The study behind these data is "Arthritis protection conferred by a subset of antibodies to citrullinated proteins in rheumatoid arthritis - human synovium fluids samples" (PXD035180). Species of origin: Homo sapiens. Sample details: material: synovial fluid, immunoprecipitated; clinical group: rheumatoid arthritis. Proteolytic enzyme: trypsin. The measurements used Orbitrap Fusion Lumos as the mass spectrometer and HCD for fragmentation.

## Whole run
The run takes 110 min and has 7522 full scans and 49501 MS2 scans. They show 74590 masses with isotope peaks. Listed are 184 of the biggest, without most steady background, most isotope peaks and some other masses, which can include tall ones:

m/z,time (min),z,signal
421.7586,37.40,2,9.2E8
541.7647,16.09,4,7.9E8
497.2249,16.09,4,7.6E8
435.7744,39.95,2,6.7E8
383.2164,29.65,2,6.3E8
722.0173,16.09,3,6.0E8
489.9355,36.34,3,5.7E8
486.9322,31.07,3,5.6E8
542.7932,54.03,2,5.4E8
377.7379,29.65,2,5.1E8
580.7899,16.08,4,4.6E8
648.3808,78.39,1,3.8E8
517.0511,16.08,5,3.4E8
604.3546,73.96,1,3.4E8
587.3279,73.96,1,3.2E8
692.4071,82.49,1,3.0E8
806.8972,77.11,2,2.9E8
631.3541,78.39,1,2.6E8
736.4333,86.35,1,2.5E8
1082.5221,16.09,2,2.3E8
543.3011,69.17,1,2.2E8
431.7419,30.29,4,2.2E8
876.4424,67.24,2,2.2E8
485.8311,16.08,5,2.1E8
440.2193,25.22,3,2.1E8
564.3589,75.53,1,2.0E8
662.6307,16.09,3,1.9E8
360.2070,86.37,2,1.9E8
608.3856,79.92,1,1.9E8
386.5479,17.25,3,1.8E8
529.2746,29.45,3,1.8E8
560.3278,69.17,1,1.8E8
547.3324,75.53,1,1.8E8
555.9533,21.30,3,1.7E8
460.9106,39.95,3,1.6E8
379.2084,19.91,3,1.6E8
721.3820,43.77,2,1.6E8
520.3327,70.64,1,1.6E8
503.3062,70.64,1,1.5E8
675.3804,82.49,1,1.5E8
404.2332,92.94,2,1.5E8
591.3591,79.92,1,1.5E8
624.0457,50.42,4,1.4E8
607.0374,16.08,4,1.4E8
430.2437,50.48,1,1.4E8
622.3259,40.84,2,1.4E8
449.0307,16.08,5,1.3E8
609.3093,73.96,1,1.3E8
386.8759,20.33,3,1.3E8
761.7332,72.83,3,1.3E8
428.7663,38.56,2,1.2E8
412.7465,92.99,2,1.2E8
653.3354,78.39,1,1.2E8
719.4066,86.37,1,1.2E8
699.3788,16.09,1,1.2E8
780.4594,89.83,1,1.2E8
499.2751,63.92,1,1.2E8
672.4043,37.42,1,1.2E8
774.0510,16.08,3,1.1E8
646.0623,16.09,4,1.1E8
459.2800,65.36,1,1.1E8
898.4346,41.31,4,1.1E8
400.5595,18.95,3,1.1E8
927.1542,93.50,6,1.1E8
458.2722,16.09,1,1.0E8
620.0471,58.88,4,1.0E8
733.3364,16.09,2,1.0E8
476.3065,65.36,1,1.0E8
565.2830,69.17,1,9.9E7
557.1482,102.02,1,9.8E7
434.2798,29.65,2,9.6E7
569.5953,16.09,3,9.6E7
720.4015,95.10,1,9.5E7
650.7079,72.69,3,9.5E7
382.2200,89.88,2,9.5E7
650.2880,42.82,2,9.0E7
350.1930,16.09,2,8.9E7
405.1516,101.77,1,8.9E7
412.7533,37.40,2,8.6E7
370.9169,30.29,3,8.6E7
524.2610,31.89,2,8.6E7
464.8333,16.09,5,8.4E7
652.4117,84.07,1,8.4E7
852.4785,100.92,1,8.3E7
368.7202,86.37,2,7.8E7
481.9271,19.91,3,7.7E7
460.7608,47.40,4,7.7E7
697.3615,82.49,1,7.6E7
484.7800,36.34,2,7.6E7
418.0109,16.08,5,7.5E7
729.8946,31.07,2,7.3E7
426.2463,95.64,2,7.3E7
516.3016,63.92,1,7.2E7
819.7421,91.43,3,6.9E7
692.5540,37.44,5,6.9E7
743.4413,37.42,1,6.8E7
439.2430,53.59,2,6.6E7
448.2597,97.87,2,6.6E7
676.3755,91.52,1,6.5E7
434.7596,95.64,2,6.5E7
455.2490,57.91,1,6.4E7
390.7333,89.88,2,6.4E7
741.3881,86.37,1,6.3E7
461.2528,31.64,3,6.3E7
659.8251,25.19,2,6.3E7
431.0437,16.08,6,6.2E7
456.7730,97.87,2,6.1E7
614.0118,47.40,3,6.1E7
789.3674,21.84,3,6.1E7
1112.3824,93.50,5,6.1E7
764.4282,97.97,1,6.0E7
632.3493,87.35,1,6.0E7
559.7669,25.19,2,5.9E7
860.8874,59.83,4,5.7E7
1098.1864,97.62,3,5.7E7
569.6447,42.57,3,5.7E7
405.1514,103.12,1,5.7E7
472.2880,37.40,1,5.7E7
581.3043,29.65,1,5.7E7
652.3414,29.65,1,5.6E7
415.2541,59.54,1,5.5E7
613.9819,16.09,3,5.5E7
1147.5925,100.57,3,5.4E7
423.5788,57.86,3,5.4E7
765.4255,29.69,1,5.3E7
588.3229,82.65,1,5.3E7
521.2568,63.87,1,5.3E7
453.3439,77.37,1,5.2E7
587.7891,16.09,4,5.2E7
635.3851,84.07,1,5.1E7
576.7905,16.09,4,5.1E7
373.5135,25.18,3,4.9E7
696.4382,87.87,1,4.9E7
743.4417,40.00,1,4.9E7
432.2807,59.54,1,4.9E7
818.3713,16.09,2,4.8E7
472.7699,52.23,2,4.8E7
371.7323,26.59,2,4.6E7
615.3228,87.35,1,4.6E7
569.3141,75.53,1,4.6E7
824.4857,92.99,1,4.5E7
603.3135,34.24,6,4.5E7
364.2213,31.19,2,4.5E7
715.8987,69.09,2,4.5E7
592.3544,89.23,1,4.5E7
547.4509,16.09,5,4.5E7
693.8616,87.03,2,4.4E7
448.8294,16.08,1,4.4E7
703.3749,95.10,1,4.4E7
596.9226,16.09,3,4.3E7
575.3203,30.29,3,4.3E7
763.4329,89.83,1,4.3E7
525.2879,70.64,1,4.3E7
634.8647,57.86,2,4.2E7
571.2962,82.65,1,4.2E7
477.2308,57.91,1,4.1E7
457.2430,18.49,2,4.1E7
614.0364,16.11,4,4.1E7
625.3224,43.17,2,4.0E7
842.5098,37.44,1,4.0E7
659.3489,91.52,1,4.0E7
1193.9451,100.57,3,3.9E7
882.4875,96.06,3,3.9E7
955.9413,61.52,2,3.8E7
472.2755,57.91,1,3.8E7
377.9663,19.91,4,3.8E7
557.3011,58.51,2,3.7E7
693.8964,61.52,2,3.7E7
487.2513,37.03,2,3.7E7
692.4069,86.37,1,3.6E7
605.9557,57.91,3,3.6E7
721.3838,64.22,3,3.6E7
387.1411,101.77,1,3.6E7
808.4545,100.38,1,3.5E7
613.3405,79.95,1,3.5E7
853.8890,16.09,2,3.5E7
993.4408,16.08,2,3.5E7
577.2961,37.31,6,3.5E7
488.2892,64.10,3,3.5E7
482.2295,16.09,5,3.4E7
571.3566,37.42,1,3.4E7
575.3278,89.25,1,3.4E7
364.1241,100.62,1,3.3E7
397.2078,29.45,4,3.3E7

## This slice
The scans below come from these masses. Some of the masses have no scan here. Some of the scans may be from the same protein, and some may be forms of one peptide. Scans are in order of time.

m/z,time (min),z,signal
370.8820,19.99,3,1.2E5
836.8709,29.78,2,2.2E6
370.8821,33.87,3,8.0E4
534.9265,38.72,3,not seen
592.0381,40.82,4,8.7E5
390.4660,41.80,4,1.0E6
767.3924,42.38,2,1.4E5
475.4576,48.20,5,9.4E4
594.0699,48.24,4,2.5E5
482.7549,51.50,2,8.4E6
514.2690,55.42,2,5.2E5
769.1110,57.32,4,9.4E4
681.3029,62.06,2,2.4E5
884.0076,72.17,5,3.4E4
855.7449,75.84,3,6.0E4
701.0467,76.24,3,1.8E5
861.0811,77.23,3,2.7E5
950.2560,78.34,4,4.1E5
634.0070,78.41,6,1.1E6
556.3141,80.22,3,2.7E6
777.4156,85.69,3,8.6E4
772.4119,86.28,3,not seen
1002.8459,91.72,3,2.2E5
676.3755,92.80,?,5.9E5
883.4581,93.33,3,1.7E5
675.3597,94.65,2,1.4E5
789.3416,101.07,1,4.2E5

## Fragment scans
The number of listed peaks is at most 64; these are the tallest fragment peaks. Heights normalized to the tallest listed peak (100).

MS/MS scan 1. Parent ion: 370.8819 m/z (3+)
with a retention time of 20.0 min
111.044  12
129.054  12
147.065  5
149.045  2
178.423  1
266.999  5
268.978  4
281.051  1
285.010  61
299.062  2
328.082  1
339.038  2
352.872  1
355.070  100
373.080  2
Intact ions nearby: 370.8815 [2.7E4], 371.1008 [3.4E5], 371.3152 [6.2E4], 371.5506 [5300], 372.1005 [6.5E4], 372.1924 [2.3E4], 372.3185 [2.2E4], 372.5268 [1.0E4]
Ion assignments: none
Likeliest peptide: (pyro)-QHLFVKEVK
Probability correct: 60%
Protein: Apolipoprotein B-100 (APOB, P04114), if the peptide is right

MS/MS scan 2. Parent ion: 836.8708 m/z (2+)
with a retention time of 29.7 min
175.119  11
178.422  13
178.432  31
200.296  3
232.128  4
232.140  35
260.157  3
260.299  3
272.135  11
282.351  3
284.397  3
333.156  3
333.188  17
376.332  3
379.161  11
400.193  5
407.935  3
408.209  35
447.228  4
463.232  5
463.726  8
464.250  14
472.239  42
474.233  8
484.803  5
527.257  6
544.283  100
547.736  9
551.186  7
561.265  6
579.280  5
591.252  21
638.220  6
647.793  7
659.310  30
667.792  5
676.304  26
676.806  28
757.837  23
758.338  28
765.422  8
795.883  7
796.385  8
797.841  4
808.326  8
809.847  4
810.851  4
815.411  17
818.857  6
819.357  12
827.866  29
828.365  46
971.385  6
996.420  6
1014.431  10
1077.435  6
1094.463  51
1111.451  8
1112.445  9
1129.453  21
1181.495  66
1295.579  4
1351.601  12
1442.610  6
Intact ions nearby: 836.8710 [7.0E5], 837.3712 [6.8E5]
Ion assignments:
175.119,y1
232.140,y2
333.188,y3
447.228,y4
544.283,y5
659.310,y6
815.411,y7
408.209,y7++
472.239,y8++
1094.463,y9
547.736,y9++
1181.495,y10
591.252,y10++
647.793,y11++
1351.601,y12
676.304,y12++
757.837,y13++
379.161,b4
579.280,b6
1014.431,b9
1129.453,b10
527.257,y5-NH3
463.232,y8-H2O++
463.726,y8-NH3++
1077.435,y9-NH3
667.792,y12-NH3++
474.233,b5-H2O
561.265,b6-H2O
996.420,b9-H2O
1111.451,b10-H2O
827.866,parent-H2O++
272.135,int. RD
400.193,int. QRD
551.186,int. C(triox)QRD
676.806,y12++ 13C
758.338,y13++ 13C
828.365,parent-H2O++ 13C
Likeliest peptide: GTYGLSC(triox)QRDPNTGR
Probability correct: 90%
Protein: Apolipoprotein B-100 (APOB, P04114)

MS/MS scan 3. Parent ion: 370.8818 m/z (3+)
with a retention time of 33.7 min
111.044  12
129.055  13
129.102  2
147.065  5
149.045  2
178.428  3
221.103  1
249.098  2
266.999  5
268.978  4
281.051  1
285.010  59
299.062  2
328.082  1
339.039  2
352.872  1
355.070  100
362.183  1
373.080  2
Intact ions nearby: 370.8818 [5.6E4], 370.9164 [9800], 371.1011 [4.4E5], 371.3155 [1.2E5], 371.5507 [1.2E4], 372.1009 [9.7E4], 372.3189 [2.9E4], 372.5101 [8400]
Ion assignments:
249.098,b2
362.183,b3
129.102,y1-H2O
221.103,a2
Likeliest peptide: (pyro)-QHLFVKEVK
Probability correct: 90%
Protein: Apolipoprotein B-100 (APOB, P04114)

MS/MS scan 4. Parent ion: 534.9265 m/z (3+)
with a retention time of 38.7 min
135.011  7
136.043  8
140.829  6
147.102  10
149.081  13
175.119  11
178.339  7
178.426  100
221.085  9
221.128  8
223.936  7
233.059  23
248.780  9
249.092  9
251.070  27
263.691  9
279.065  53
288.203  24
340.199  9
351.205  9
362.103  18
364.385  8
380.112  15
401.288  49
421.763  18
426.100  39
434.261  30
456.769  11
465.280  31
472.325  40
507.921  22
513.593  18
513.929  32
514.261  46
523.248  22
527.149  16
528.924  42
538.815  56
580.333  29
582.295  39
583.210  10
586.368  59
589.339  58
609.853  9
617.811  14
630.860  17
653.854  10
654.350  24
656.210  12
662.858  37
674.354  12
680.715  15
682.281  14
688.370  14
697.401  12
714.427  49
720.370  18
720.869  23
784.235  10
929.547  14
Ion assignments:
175.119,y1
288.203,y2
401.288,y3
472.325,y4
586.368,y5
714.427,y6
421.763,y7++
929.547,y8
465.280,y8++
538.815,y9++
589.339,y10++
662.858,y11++
720.370,y12++
279.065,b2
426.100,b3
527.149,b4
697.401,y6-NH3
456.769,y8-NH3++
580.333,y10-H2O++
630.860,y11-CH4SO++
653.854,y11-H2O++
654.350,y11-NH3++
688.370,y12-CH4SO++
362.103,b3-CH4SO
656.210,b5-H2O
136.043,a1
251.070,a2
513.593,parent-CH4SO+++
528.924,parent-H2O+++
249.092,int. M(ox)T
513.929,parent-CH4SO+++ 13C
514.261,parent-CH4SO+++ 13C2
720.869,y12++ 13C
Likeliest peptide: M(diox)DM(ox)TFSKQNALLR
Probability correct: 90%
Protein: Apolipoprotein B-100 (APOB, P04114)

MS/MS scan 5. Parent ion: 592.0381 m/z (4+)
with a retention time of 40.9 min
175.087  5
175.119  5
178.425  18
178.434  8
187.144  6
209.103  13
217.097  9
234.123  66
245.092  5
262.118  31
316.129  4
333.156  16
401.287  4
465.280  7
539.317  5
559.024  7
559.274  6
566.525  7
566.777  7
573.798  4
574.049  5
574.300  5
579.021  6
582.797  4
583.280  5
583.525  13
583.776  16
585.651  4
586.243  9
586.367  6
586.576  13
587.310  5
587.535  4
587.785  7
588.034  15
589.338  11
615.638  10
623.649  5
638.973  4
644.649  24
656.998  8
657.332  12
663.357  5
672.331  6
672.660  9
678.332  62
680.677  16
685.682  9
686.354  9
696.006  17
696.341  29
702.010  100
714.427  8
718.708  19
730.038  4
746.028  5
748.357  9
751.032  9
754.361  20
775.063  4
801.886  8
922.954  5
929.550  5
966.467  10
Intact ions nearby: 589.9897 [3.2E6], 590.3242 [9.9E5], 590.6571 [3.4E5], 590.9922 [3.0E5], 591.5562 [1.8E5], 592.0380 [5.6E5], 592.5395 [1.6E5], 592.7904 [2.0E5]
Against scan 4, the neutral mass is about 762.37 Da heavier. Shared peaks include scan 4's y1, y3, y5, y6, y8, y8++ and y10++.
Ion assignments:
175.119,y1
401.287,y3
586.367,y5
714.427,y6
929.550,y8
465.280,y8++
589.338,y10++
801.886,y13++
922.954,y15++
615.638,y15+++
966.467,y16++
644.649,y16+++
678.332,y17+++
702.010,y18+++
751.032,y19+++
262.118,b2
333.156,b3
245.092,b2-NH3
316.129,b3-NH3
234.123,a2
587.535,parent-H2O++++
587.785,parent-NH3++++
588.034,parent-NH3++++ 13C
Likeliest peptide: NFATSNKM(diox)DM(ox)TFSKQNALLR
Probability correct: 90%
Protein: Apolipoprotein B-100 (APOB, P04114)

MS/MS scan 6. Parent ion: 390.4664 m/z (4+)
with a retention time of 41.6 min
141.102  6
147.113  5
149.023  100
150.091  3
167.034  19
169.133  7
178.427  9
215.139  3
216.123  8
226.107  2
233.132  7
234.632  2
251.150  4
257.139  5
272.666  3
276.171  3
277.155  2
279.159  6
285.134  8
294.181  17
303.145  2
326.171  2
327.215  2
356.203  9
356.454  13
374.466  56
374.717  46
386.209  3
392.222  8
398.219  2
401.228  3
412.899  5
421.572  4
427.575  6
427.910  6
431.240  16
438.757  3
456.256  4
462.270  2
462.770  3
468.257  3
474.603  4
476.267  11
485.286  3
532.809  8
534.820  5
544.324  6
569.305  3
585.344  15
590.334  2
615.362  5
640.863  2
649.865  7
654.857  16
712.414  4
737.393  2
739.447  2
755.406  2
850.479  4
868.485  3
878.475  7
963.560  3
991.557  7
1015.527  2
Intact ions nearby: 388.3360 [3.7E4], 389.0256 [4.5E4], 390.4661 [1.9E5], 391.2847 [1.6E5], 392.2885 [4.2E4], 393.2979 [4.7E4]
Ion assignments:
147.113,y1
294.181,y2
431.240,y3
216.123,y3++
544.324,y4
272.666,y4++
615.362,y5
712.414,y6
485.286,y8++
534.820,y9++
585.344,y10++
649.865,y11++
1015.527,b9
276.171,y2-H2O
277.155,y2-NH3
640.863,y11-H2O++
326.171,b3-CH4SO
233.132,a2
374.466,parent-CH4SO++++
386.209,parent-NH3++++
398.219,int. LHF
374.717,parent-CH4SO++++ 13C
Likeliest peptide: M(ox)LETVRTPALHFK
Probability correct: 99%
Protein: Apolipoprotein B-100 (APOB, P04114)

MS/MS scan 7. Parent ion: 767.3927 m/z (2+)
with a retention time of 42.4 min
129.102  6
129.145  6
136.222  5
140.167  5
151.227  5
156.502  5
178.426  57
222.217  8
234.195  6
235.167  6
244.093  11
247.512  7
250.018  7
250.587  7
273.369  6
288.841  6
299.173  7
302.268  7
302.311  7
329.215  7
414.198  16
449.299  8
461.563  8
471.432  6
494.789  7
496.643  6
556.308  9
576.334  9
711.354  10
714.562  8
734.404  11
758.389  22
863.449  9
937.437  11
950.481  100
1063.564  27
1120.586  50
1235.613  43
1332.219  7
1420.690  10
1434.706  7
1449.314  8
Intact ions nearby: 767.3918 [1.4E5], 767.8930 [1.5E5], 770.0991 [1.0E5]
Ion assignments:
576.334,y5
734.404,y7
863.449,y8
950.481,y9
1063.564,y10
1120.586,y11
1235.613,y12
1420.690,y14
299.173,b3
414.198,b4
129.102,y1-H2O
758.389,parent-H2O++
244.093,int. QD
Likeliest peptide: IGQDGIST(fo)SATTNLK
Probability correct: 75%
Other contenders: IGQDGISTS(fo)ATTNLK (5%); IGQDGIS(fo)TSATTNLK (5%)
Protein: Apolipoprotein B-100 (APOB, P04114)

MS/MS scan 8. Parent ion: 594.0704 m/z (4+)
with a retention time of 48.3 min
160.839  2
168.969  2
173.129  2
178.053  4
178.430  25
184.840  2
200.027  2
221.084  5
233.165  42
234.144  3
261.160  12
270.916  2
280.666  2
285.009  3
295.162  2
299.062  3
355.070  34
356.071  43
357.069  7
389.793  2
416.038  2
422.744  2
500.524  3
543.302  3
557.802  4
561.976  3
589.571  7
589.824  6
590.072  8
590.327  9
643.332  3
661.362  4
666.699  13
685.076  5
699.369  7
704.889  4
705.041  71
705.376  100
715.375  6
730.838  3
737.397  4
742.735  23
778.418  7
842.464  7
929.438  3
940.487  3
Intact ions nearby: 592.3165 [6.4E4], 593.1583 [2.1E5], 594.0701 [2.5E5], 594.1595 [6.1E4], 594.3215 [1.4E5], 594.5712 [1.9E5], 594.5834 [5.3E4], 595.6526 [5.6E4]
Ion assignments:
234.144,y2
715.375,y7
543.302,y10++
661.362,y12++
704.889,y13++
778.418,y14++
842.464,y15++
561.976,y15+++
666.699,y18+++
705.041,y19+++
742.735,y20+++
261.160,b2
233.165,a2
589.571,parent-H2O++++
589.824,parent-H2O++++ 13C
590.072,parent-H2O++++ 13C2
590.327,parent-H2O++++ 13C3
705.376,y19+++ 13C
Likeliest peptide: FLDSNIKFSHVEKLGNNPVSK
Probability correct: 99%
Protein: Apolipoprotein B-100 (APOB, P04114)

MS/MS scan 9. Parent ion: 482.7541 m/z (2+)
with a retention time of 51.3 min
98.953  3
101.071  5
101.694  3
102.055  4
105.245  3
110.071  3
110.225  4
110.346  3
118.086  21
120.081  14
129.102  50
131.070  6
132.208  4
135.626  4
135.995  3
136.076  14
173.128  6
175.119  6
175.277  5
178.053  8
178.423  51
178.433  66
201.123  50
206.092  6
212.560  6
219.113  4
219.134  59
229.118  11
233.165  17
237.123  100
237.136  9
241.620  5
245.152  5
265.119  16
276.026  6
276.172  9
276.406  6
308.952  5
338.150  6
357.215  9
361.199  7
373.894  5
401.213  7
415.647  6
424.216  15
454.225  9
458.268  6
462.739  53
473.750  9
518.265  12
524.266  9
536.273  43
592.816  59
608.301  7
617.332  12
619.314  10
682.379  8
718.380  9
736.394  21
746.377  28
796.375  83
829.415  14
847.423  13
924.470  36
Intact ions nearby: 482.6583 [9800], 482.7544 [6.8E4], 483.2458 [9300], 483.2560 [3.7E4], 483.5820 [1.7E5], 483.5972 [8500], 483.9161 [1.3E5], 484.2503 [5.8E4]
Ion assignments:
118.086,y1
219.134,y2
608.301,y5
736.394,y6
229.118,b2
357.215,b3
617.332,b5
746.377,b6
847.423,b7
424.216,b7++
718.380,y6-H2O
682.379,b6-CH4SO
829.415,b7-H2O
201.123,a2
473.750,parent-H2O++
518.265,int. KM(ox)LE
102.055,immonium E
Likeliest peptide: DLKM(ox)LETV
Probability correct: 98%
Protein: Apolipoprotein B-100 (APOB, P04114)

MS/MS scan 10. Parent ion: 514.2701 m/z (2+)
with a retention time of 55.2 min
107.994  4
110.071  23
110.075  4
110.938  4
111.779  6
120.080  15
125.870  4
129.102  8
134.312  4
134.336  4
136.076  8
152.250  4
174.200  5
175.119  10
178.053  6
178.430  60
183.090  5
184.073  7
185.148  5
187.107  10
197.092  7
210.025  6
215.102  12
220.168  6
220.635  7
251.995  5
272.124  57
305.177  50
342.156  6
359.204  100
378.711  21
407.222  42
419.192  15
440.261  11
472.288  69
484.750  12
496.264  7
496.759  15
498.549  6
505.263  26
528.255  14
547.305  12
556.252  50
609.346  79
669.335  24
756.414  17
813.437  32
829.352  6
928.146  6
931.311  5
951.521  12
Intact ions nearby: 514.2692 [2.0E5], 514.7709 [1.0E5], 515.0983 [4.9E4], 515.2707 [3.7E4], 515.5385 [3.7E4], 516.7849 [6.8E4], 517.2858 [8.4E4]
Ion assignments:
175.119,y1
359.204,y3
472.288,y4
609.346,y5
305.177,y5++
756.414,y6
378.711,y6++
813.437,y7
407.222,y7++
215.102,b2
272.124,b3
419.192,b4
556.252,b5
669.335,b6
197.092,b2-H2O
187.107,a2
528.255,a5
505.263,parent-H2O++
342.156,int. GFH
110.071,immonium H
120.080,immonium F
Likeliest peptide: (fo)-SVGFHLPSR
Probability correct: 75%
Other contenders: S(fo)VGFHLPSR (10%)
Protein: Apolipoprotein B-100 (APOB, P04114)

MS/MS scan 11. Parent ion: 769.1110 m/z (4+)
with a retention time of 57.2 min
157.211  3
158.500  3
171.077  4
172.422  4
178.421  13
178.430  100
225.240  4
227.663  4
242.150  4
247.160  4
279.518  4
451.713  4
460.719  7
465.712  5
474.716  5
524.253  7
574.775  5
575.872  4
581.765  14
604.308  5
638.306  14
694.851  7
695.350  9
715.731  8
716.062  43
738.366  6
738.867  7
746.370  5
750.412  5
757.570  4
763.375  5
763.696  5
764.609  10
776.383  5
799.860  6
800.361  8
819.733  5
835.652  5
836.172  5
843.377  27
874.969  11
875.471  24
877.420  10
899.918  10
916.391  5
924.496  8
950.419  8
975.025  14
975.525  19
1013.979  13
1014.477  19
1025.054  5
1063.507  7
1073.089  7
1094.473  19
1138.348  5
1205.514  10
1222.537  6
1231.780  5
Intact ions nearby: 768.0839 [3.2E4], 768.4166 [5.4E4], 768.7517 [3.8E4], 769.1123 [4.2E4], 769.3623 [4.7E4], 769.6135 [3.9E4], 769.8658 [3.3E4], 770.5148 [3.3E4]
Ion assignments:
950.419,y8
1094.473,y10
1222.537,y11
799.860,y14++
843.377,y15++
899.918,y16++
1013.979,y18++
1063.507,y19++
474.716,b8++
524.253,b9++
581.765,b10++
638.306,b11++
694.851,b12++
738.366,b13++
1205.514,y11-NH3
465.712,b8-H2O++
764.609,parent-H2O++++
695.350,b12++ 13C
738.867,b13++ 13C
800.361,y14++ 13C
1014.477,y18++ 13C
Likeliest peptide: YHM(ox)KADSVVDLLSYNVQGSGETTYDHK
Probability correct: 90%
Protein: Apolipoprotein B-100 (APOB, P04114)

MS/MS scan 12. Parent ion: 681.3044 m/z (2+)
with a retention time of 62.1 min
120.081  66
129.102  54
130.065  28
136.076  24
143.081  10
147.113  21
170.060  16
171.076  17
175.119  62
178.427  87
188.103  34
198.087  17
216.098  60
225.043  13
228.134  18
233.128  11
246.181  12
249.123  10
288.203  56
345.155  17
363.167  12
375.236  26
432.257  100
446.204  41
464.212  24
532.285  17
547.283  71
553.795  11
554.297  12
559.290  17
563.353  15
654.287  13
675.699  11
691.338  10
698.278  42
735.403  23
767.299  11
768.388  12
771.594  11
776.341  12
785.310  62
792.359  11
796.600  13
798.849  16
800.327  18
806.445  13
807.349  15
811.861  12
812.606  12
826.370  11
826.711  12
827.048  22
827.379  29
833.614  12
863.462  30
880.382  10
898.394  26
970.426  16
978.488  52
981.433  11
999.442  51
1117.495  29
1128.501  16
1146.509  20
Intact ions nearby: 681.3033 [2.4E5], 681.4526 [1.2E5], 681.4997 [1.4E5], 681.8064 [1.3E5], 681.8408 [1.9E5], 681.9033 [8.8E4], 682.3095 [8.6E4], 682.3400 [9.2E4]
Ion assignments:
175.119,y1
288.203,y2
375.236,y3
432.257,y4
547.283,y5
698.278,y6
785.310,y7
898.394,y8
999.442,y9
1146.509,y10
216.098,b2
363.167,b3
464.212,b4
767.299,y7-H2O
880.382,y8-H2O
981.433,y9-H2O
1128.501,y10-H2O
198.087,b2-H2O
345.155,b3-H2O
446.204,b4-H2O
559.290,b5-H2O
188.103,a2
249.123,int. TF
120.081,immonium F
Likeliest peptide: NTFTLSC(triox)DGSLR
Probability correct: 90%
Protein: Apolipoprotein B-100 (APOB, P04114)

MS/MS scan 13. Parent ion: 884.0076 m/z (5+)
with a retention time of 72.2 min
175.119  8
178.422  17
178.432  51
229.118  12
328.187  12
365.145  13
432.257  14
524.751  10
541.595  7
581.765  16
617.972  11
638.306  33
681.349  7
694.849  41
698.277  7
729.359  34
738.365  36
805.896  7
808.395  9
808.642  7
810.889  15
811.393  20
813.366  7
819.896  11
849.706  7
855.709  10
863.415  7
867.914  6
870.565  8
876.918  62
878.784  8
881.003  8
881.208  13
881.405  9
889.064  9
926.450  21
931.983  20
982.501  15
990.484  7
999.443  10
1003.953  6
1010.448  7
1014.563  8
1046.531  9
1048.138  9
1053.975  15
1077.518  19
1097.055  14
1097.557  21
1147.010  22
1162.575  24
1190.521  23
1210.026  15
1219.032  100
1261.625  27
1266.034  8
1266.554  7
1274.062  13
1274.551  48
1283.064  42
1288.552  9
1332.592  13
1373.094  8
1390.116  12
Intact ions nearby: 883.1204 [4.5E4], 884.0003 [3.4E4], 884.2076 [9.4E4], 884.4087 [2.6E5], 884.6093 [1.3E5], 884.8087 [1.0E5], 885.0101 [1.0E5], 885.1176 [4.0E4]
Ion assignments:
175.119,y1
432.257,y4
698.277,y6
999.443,y9
1053.975,y18++
1147.010,y20++
1190.521,y21++
1219.032,y22++
1283.064,y23++
855.709,y23+++
1332.592,y24++
581.765,b10++
638.306,b11++
694.849,b12++
738.365,b13++
819.896,b14++
876.918,b15++
926.450,b16++
617.972,b16+++
990.484,b17++
1210.026,y22-H2O++
1274.062,y23-H2O++
1274.551,y23-NH3++
729.359,b13-H2O++
810.889,b14-H2O++
867.914,b15-H2O++
229.118,int. DL
328.187,int. VDL
365.145,int. SYN
811.393,b14-H2O++ 13C
Likeliest peptide: YHM(ox)KADSVVDLLSYNVQGSGETTYDHKNTFTLSC(triox)DGSLR
Probability correct: 35%
Protein: Apolipoprotein B-100 (APOB, P04114), if the peptide is right

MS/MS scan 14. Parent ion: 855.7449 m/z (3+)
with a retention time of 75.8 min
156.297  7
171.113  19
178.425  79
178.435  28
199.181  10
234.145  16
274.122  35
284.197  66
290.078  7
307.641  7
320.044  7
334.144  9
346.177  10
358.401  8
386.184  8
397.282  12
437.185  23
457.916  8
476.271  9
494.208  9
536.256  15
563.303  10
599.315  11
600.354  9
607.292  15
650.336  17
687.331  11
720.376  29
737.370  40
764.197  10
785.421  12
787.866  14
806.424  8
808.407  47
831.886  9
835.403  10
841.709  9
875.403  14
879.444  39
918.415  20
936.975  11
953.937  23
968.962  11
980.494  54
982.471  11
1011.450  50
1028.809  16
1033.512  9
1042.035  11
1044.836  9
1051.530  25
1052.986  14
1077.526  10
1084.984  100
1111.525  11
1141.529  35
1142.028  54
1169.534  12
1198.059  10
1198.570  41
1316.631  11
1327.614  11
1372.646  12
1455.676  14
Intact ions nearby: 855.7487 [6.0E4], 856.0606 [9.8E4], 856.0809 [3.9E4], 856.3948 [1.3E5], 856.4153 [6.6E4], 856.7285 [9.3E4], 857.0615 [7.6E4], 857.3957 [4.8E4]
Ion assignments:
234.145,y2
599.315,y5
785.421,y7
1372.646,y13
787.866,y14++
918.415,y17++
953.937,y18++
1011.450,y19++
1084.984,y20++
1141.529,y21++
1198.059,y22++
171.113,b2
284.197,b3
397.282,b4
1052.986,y20-CH4SO++
1142.028,y21++ 13C
Likeliest peptide: GLLIFDASSSW(ox)GPQM(ox)SASVHLDSK
Probability correct: 35%
Protein: Apolipoprotein B-100 (APOB, P04114), if the peptide is right

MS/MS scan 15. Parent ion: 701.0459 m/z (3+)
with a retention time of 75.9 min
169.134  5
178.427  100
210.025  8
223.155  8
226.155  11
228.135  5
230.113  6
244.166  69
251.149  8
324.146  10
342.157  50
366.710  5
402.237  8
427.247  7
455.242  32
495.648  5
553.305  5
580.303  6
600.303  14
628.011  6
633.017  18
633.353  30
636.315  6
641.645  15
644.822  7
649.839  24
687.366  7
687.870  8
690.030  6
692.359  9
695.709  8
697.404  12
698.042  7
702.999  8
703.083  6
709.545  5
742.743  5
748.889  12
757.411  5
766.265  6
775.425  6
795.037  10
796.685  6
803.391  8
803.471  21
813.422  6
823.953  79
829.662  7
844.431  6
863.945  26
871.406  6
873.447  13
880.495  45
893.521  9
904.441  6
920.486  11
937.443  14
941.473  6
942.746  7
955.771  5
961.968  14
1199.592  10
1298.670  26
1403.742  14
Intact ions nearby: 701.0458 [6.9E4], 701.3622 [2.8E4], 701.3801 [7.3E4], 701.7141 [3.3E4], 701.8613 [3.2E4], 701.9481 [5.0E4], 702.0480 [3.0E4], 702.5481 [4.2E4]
Ion assignments:
244.166,y2
803.471,y7
402.237,y7++
775.425,y13++
823.953,y14++
880.495,y15++
633.017,y16+++
342.157,b3
455.242,b4
1199.592,b10
600.303,b10++
1298.670,b11
649.839,b11++
748.889,b13++
226.155,y2-H2O
324.146,b3-H2O
813.422,b14-H2O++
863.945,b15-H2O++
920.486,b16-H2O++
427.247,a4
223.155,int. HL-CO
228.135,int. QV
251.149,int. HL
633.353,y16+++ 13C
Likeliest peptide: GFHLPSREFQVPTFTIPK
Probability correct: 90%
Protein: Apolipoprotein B-100 (APOB, P04114)

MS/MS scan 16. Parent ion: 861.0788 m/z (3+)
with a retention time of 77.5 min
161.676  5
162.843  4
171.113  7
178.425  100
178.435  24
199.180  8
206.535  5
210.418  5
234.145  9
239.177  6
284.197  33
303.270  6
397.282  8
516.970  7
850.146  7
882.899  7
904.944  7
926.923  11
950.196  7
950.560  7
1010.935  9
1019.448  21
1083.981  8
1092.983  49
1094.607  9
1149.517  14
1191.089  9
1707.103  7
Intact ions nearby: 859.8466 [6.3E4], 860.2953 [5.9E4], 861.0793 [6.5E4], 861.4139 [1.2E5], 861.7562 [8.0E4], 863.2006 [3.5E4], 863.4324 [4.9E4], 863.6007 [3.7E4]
Ion assignments:
234.145,y2
882.899,y16++
1019.448,y19++
1092.983,y20++
1149.517,y21++
171.113,b2
284.197,b3
397.282,b4
1010.935,y19-NH3++
1083.981,y20-H2O++
Likeliest peptide: GLLIFDASSSW(diox)GPQM(ox)SASVHLDSK
Probability correct: 30%
Protein: Apolipoprotein B-100 (APOB, P04114), if the peptide is right

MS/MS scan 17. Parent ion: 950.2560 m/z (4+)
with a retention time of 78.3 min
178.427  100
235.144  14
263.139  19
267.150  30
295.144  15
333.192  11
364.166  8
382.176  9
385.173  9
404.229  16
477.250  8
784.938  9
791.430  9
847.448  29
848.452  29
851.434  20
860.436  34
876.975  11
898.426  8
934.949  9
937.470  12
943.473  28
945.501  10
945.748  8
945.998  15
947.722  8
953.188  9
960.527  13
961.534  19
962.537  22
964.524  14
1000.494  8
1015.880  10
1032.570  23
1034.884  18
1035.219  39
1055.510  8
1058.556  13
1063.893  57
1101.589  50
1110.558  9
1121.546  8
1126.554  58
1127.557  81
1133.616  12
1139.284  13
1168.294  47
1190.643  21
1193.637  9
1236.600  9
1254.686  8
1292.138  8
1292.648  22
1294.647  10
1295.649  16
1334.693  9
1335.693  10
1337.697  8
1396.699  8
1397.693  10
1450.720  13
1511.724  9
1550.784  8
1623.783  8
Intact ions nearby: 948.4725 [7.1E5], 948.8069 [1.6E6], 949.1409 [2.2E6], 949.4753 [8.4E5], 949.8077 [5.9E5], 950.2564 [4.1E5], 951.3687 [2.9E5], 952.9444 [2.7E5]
Ion assignments:
784.938,y15++
1015.880,y29+++
1034.884,y30+++
1063.893,y31+++
1101.589,y32+++
1139.284,y33+++
1168.294,y34+++
295.144,b2
382.176,b3
364.166,b3-H2O
477.250,b4-H2O
267.150,a2
945.501,parent-H2O++++
945.748,parent-NH3++++
945.998,parent-NH3++++ 13C
1035.219,y30+++ 13C
Likeliest peptide: FFSLLSGSLNSHGLELNADILGTDKINSGAHKATLR selected as M+1
Probability correct: 60%
Protein: Apolipoprotein B-100 (APOB, P04114), if the peptide is right

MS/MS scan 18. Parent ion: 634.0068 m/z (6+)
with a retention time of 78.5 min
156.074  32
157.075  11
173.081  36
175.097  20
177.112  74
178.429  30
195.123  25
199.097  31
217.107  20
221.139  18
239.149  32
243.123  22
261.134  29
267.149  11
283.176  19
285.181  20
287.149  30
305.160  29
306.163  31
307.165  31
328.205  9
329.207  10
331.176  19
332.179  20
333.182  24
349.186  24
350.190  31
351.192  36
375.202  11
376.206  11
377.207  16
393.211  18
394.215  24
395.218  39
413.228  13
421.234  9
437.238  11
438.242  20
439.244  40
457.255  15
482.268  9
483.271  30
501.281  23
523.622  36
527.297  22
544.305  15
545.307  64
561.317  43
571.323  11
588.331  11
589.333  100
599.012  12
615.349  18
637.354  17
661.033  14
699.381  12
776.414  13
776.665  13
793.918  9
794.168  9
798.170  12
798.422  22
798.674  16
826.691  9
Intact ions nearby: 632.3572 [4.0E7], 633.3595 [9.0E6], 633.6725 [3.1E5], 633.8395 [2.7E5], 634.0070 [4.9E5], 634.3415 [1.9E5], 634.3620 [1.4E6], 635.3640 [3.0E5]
Ion assignments:
523.622,y15+++
561.317,y16+++
599.012,y17+++
637.354,y18+++
661.033,y19+++
776.414,y15-NH3++
267.149,a2
Likeliest peptide: FFSLLSGSLNSHGLELNADILGTDKINSGAHKATLR selected as M+2
Probability correct: 50%
Protein: Apolipoprotein B-100 (APOB, P04114), if the peptide is right

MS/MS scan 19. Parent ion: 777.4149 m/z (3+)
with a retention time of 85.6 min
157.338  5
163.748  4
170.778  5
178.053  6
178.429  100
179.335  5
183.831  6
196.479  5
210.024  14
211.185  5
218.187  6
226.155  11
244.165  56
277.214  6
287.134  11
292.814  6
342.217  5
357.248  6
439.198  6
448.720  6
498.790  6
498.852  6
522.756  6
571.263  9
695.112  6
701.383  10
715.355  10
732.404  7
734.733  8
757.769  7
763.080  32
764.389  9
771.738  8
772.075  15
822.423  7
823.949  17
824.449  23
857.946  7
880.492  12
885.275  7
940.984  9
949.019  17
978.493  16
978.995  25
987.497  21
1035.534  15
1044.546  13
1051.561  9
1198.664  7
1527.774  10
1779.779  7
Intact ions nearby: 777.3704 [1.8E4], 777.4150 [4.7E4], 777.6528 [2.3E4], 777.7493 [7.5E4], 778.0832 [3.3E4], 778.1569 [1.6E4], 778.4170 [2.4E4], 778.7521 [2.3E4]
Ion assignments:
244.165,y2
357.248,y3
823.949,y14++
880.492,y15++
949.019,y16++
287.134,b3
571.263,b5
1527.774,b13
764.389,b13++
987.497,b17++
226.155,y2-H2O
978.493,b17-H2O++
1035.534,b18-NH3++
771.738,parent-NH3+++
772.075,parent-NH3+++ 13C
824.449,y14++ 13C
978.995,b17-H2O++ 13C
Likeliest peptide: (carb)-SVGFHLPSREFQVPTFTIPK
Probability correct: 40%
Protein: Apolipoprotein B-100 (APOB, P04114), if the peptide is right

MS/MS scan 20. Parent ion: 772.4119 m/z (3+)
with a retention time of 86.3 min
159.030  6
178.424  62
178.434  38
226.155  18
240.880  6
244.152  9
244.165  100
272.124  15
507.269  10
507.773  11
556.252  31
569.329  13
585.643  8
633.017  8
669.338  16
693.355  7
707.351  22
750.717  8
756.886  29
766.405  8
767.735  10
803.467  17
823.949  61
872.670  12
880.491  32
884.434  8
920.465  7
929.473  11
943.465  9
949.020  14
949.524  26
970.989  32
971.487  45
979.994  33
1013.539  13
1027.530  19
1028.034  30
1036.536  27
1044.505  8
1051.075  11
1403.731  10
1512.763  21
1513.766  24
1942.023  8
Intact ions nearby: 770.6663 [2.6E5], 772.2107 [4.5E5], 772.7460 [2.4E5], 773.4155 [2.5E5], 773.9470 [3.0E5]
Relative to scan 15, this peptide measures about 214.10 Da heavier. The peaks in common include scan 15's y2, y7, y14++ and y15++. Moved by the same mass, divided by the ion's charge: scan 15's b3 to 556.252 (b5 here), b4 to 669.338 (b6 here), b10++ to 707.351 (b12++ here), b11 to 1512.763 (b13 here), b11++ to 756.886 (b13++ here).
Ion assignments:
244.165,y2
803.467,y7
823.949,y14++
880.491,y15++
949.020,y16++
1051.075,y18++
272.124,b3
556.252,b5
669.338,b6
707.351,b12++
1512.763,b13
756.886,b13++
929.473,b16++
979.994,b17++
1036.536,b18++
226.155,y2-H2O
1013.539,y17-H2O++
920.465,b16-H2O++
970.989,b17-H2O++
971.487,b17-NH3++
1027.530,b18-H2O++
1028.034,b18-NH3++
766.405,parent-H2O+++
949.524,y16++ 13C
1513.766,b13 13C
Likeliest peptide: S(fo)VGFHLPSREFQVPTFTIPK
Probability correct: 70%
Other contenders: (fo)-SVGFHLPSREFQVPTFTIPK (20%)
Protein: Apolipoprotein B-100 (APOB, P04114)

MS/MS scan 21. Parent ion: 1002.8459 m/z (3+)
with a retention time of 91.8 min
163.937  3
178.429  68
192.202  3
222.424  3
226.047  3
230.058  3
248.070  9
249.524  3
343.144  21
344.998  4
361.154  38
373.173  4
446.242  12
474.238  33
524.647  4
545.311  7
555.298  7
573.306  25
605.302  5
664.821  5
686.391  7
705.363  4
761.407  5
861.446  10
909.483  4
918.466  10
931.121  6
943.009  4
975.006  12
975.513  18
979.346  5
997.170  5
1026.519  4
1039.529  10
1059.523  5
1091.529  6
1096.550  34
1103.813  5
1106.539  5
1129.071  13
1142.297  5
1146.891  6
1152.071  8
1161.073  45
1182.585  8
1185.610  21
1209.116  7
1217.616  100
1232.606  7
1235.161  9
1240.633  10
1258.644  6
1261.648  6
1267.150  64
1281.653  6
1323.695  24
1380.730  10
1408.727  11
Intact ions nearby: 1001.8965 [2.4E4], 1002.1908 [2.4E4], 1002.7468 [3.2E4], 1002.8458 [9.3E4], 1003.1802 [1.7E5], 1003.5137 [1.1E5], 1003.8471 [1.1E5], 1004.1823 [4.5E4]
Ion assignments:
1408.727,y14
761.407,y15++
861.446,y17++
918.466,y18++
975.006,y19++
1039.529,y20++
1096.550,y21++
1161.073,y22++
1217.616,y23++
1267.150,y24++
1323.695,y25++
248.070,b2
361.154,b3
474.238,b4
573.306,b5
686.391,b6
943.009,y19-CH4SO++
1129.071,y22-CH4SO++
1152.071,y22-H2O++
1185.610,y23-CH4SO++
1258.644,y24-NH3++
230.058,b2-H2O
343.144,b3-H2O
555.298,b5-H2O
446.242,a4
545.311,a5
997.170,parent-NH3+++
975.513,y19++ 13C
Likeliest peptide: C(cam)SLLVLENELNAELGLSGASM(ox)KLTTNGR
Probability correct: 90%
Protein: Apolipoprotein B-100 (APOB, P04114)

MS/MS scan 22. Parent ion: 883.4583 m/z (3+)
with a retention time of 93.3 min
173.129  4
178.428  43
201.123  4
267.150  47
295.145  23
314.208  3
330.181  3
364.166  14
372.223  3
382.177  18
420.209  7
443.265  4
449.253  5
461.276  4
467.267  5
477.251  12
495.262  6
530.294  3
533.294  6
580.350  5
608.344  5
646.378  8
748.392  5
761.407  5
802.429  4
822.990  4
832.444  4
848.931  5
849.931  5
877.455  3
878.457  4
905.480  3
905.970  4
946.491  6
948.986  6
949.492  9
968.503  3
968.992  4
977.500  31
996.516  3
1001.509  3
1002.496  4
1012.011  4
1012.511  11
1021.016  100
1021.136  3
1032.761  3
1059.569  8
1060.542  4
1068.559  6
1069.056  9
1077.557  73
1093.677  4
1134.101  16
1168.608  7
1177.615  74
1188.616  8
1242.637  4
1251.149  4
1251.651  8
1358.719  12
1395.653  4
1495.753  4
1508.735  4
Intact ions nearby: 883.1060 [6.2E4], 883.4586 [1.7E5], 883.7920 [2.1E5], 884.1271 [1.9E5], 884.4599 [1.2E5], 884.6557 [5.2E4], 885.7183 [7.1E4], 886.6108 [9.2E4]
Ion assignments:
420.209,y4
533.294,y5
267.150,y5++
646.378,y6
761.407,y7
832.444,y8
946.491,y9
1059.569,y10
530.294,y10++
1188.616,y11
1358.719,y13
748.392,y14++
848.931,y16++
905.480,y17++
948.986,y18++
977.500,y19++
1021.016,y20++
1077.557,y21++
1134.101,y22++
1177.615,y23++
1251.149,y24++
295.145,b2
382.177,b3
495.262,b4
608.344,b5
968.503,y19-H2O++
968.992,y19-NH3++
1012.011,y20-H2O++
1012.511,y20-NH3++
1068.559,y21-H2O++
1168.608,y23-H2O++
364.166,b3-H2O
477.251,b4-H2O
1242.637,b24-H2O++
467.267,a4
580.350,a5
877.455,parent-H2O+++
173.129,int. SL-CO
201.123,int. SL
314.208,int. SLL
461.276,int. FSLL
949.492,y18++ 13C
1069.056,y21-H2O++ 13C
1251.651,y24++ 13C
Likeliest peptide: FFSLLSGSLNSHGLELNADILGTDK
Probability correct: 99%
Protein: Apolipoprotein B-100 (APOB, P04114)

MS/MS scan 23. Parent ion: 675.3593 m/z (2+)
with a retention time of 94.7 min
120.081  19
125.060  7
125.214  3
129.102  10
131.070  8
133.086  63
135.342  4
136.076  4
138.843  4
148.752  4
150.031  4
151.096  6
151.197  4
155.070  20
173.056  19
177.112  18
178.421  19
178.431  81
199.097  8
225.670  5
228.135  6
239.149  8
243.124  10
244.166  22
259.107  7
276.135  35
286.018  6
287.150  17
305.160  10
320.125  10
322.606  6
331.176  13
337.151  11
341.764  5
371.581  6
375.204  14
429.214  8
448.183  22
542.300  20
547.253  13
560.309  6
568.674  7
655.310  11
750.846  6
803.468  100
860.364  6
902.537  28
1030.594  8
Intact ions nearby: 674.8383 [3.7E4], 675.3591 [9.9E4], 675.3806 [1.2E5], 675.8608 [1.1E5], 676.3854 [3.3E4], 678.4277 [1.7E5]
Compared with scan 15, the neutral mass is about 751.41 Da lighter. Recurring here: that scan's y2 and y7. Shifted by that mass: that scan's b10 to 448.183 (b3 here), b11 to 547.253 (b4 here).
Ion assignments:
244.166,y2
803.468,y7
902.537,y8
1030.594,y9
173.056,b1
320.125,b2
448.183,b3
547.253,b4
129.102,y1-H2O
375.204,int. FQV
560.309,int. PTFTI
120.081,immonium F
Likeliest peptide: (carb)-EFQVPTFTIPK
Probability correct: 90%
Protein: Apolipoprotein B-100 (APOB, P04114)

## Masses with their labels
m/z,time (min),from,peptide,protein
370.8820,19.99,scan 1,(pyro)-QHLFVKEVK (uncertain),"APOB, if the peptide is right"
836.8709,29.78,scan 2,GTYGLSC(triox)QRDPNTGR,APOB
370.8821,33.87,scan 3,(pyro)-QHLFVKEVK,APOB
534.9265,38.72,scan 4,M(diox)DM(ox)TFSKQNALLR,APOB
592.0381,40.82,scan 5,NFATSNKM(diox)DM(ox)TFSKQNALLR,APOB
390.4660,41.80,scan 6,M(ox)LETVRTPALHFK,APOB
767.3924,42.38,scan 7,IGQDGIST(fo)SATTNLK (site uncertain),APOB
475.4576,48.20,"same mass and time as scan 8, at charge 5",FLDSNIKFSHVEKLGNNPVSK,APOB
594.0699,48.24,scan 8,FLDSNIKFSHVEKLGNNPVSK,APOB
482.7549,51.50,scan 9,DLKM(ox)LETV,APOB
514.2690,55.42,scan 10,(fo)-SVGFHLPSR (site uncertain),APOB
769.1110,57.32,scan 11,YHM(ox)KADSVVDLLSYNVQGSGETTYDHK,APOB
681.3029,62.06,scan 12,NTFTLSC(triox)DGSLR,APOB
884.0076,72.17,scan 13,YHM(ox)KADSVVDLLSYNVQGSGETTYDHKNTFTLSC(triox)DGSLR (only a guess),"APOB, if the peptide is right"
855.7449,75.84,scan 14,GLLIFDASSSW(ox)GPQM(ox)SASVHLDSK (only a guess),"APOB, if the peptide is right"
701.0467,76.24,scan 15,GFHLPSREFQVPTFTIPK,APOB
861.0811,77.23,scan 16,GLLIFDASSSW(diox)GPQM(ox)SASVHLDSK (only a guess),"APOB, if the peptide is right"
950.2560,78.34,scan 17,FFSLLSGSLNSHGLELNADILGTDKINSGAHKATLR selected as M+1 (uncertain),"APOB, if the peptide is right"
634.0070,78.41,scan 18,FFSLLSGSLNSHGLELNADILGTDKINSGAHKATLR selected as M+2 (uncertain),"APOB, if the peptide is right"
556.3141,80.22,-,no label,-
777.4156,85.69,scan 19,(carb)-SVGFHLPSREFQVPTFTIPK (only a guess),"APOB, if the peptide is right"
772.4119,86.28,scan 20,S(fo)VGFHLPSREFQVPTFTIPK (site uncertain),APOB
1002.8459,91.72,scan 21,C(cam)SLLVLENELNAELGLSGASM(ox)KLTTNGR,APOB
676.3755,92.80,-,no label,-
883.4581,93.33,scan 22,FFSLLSGSLNSHGLELNADILGTDK,APOB
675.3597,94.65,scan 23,(carb)-EFQVPTFTIPK,APOB
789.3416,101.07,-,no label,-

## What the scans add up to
- Scans 2, 3, 4, 5, 6, 7, 8, 9, 10, 11, 12, 15, 20, 21, 22 and 23: 16 peptides of Apolipoprotein B-100 (APOB, P04114). These scans cover residues 1309-1344, 1389-1427, 1430-1450, 1477-1485, 1499-1513, 1580-1599, 1611-1635 and 1647-1689 of its 4563 residues. Scans 1, 13, 14, 16, 17, 18 and 19 may belong here too.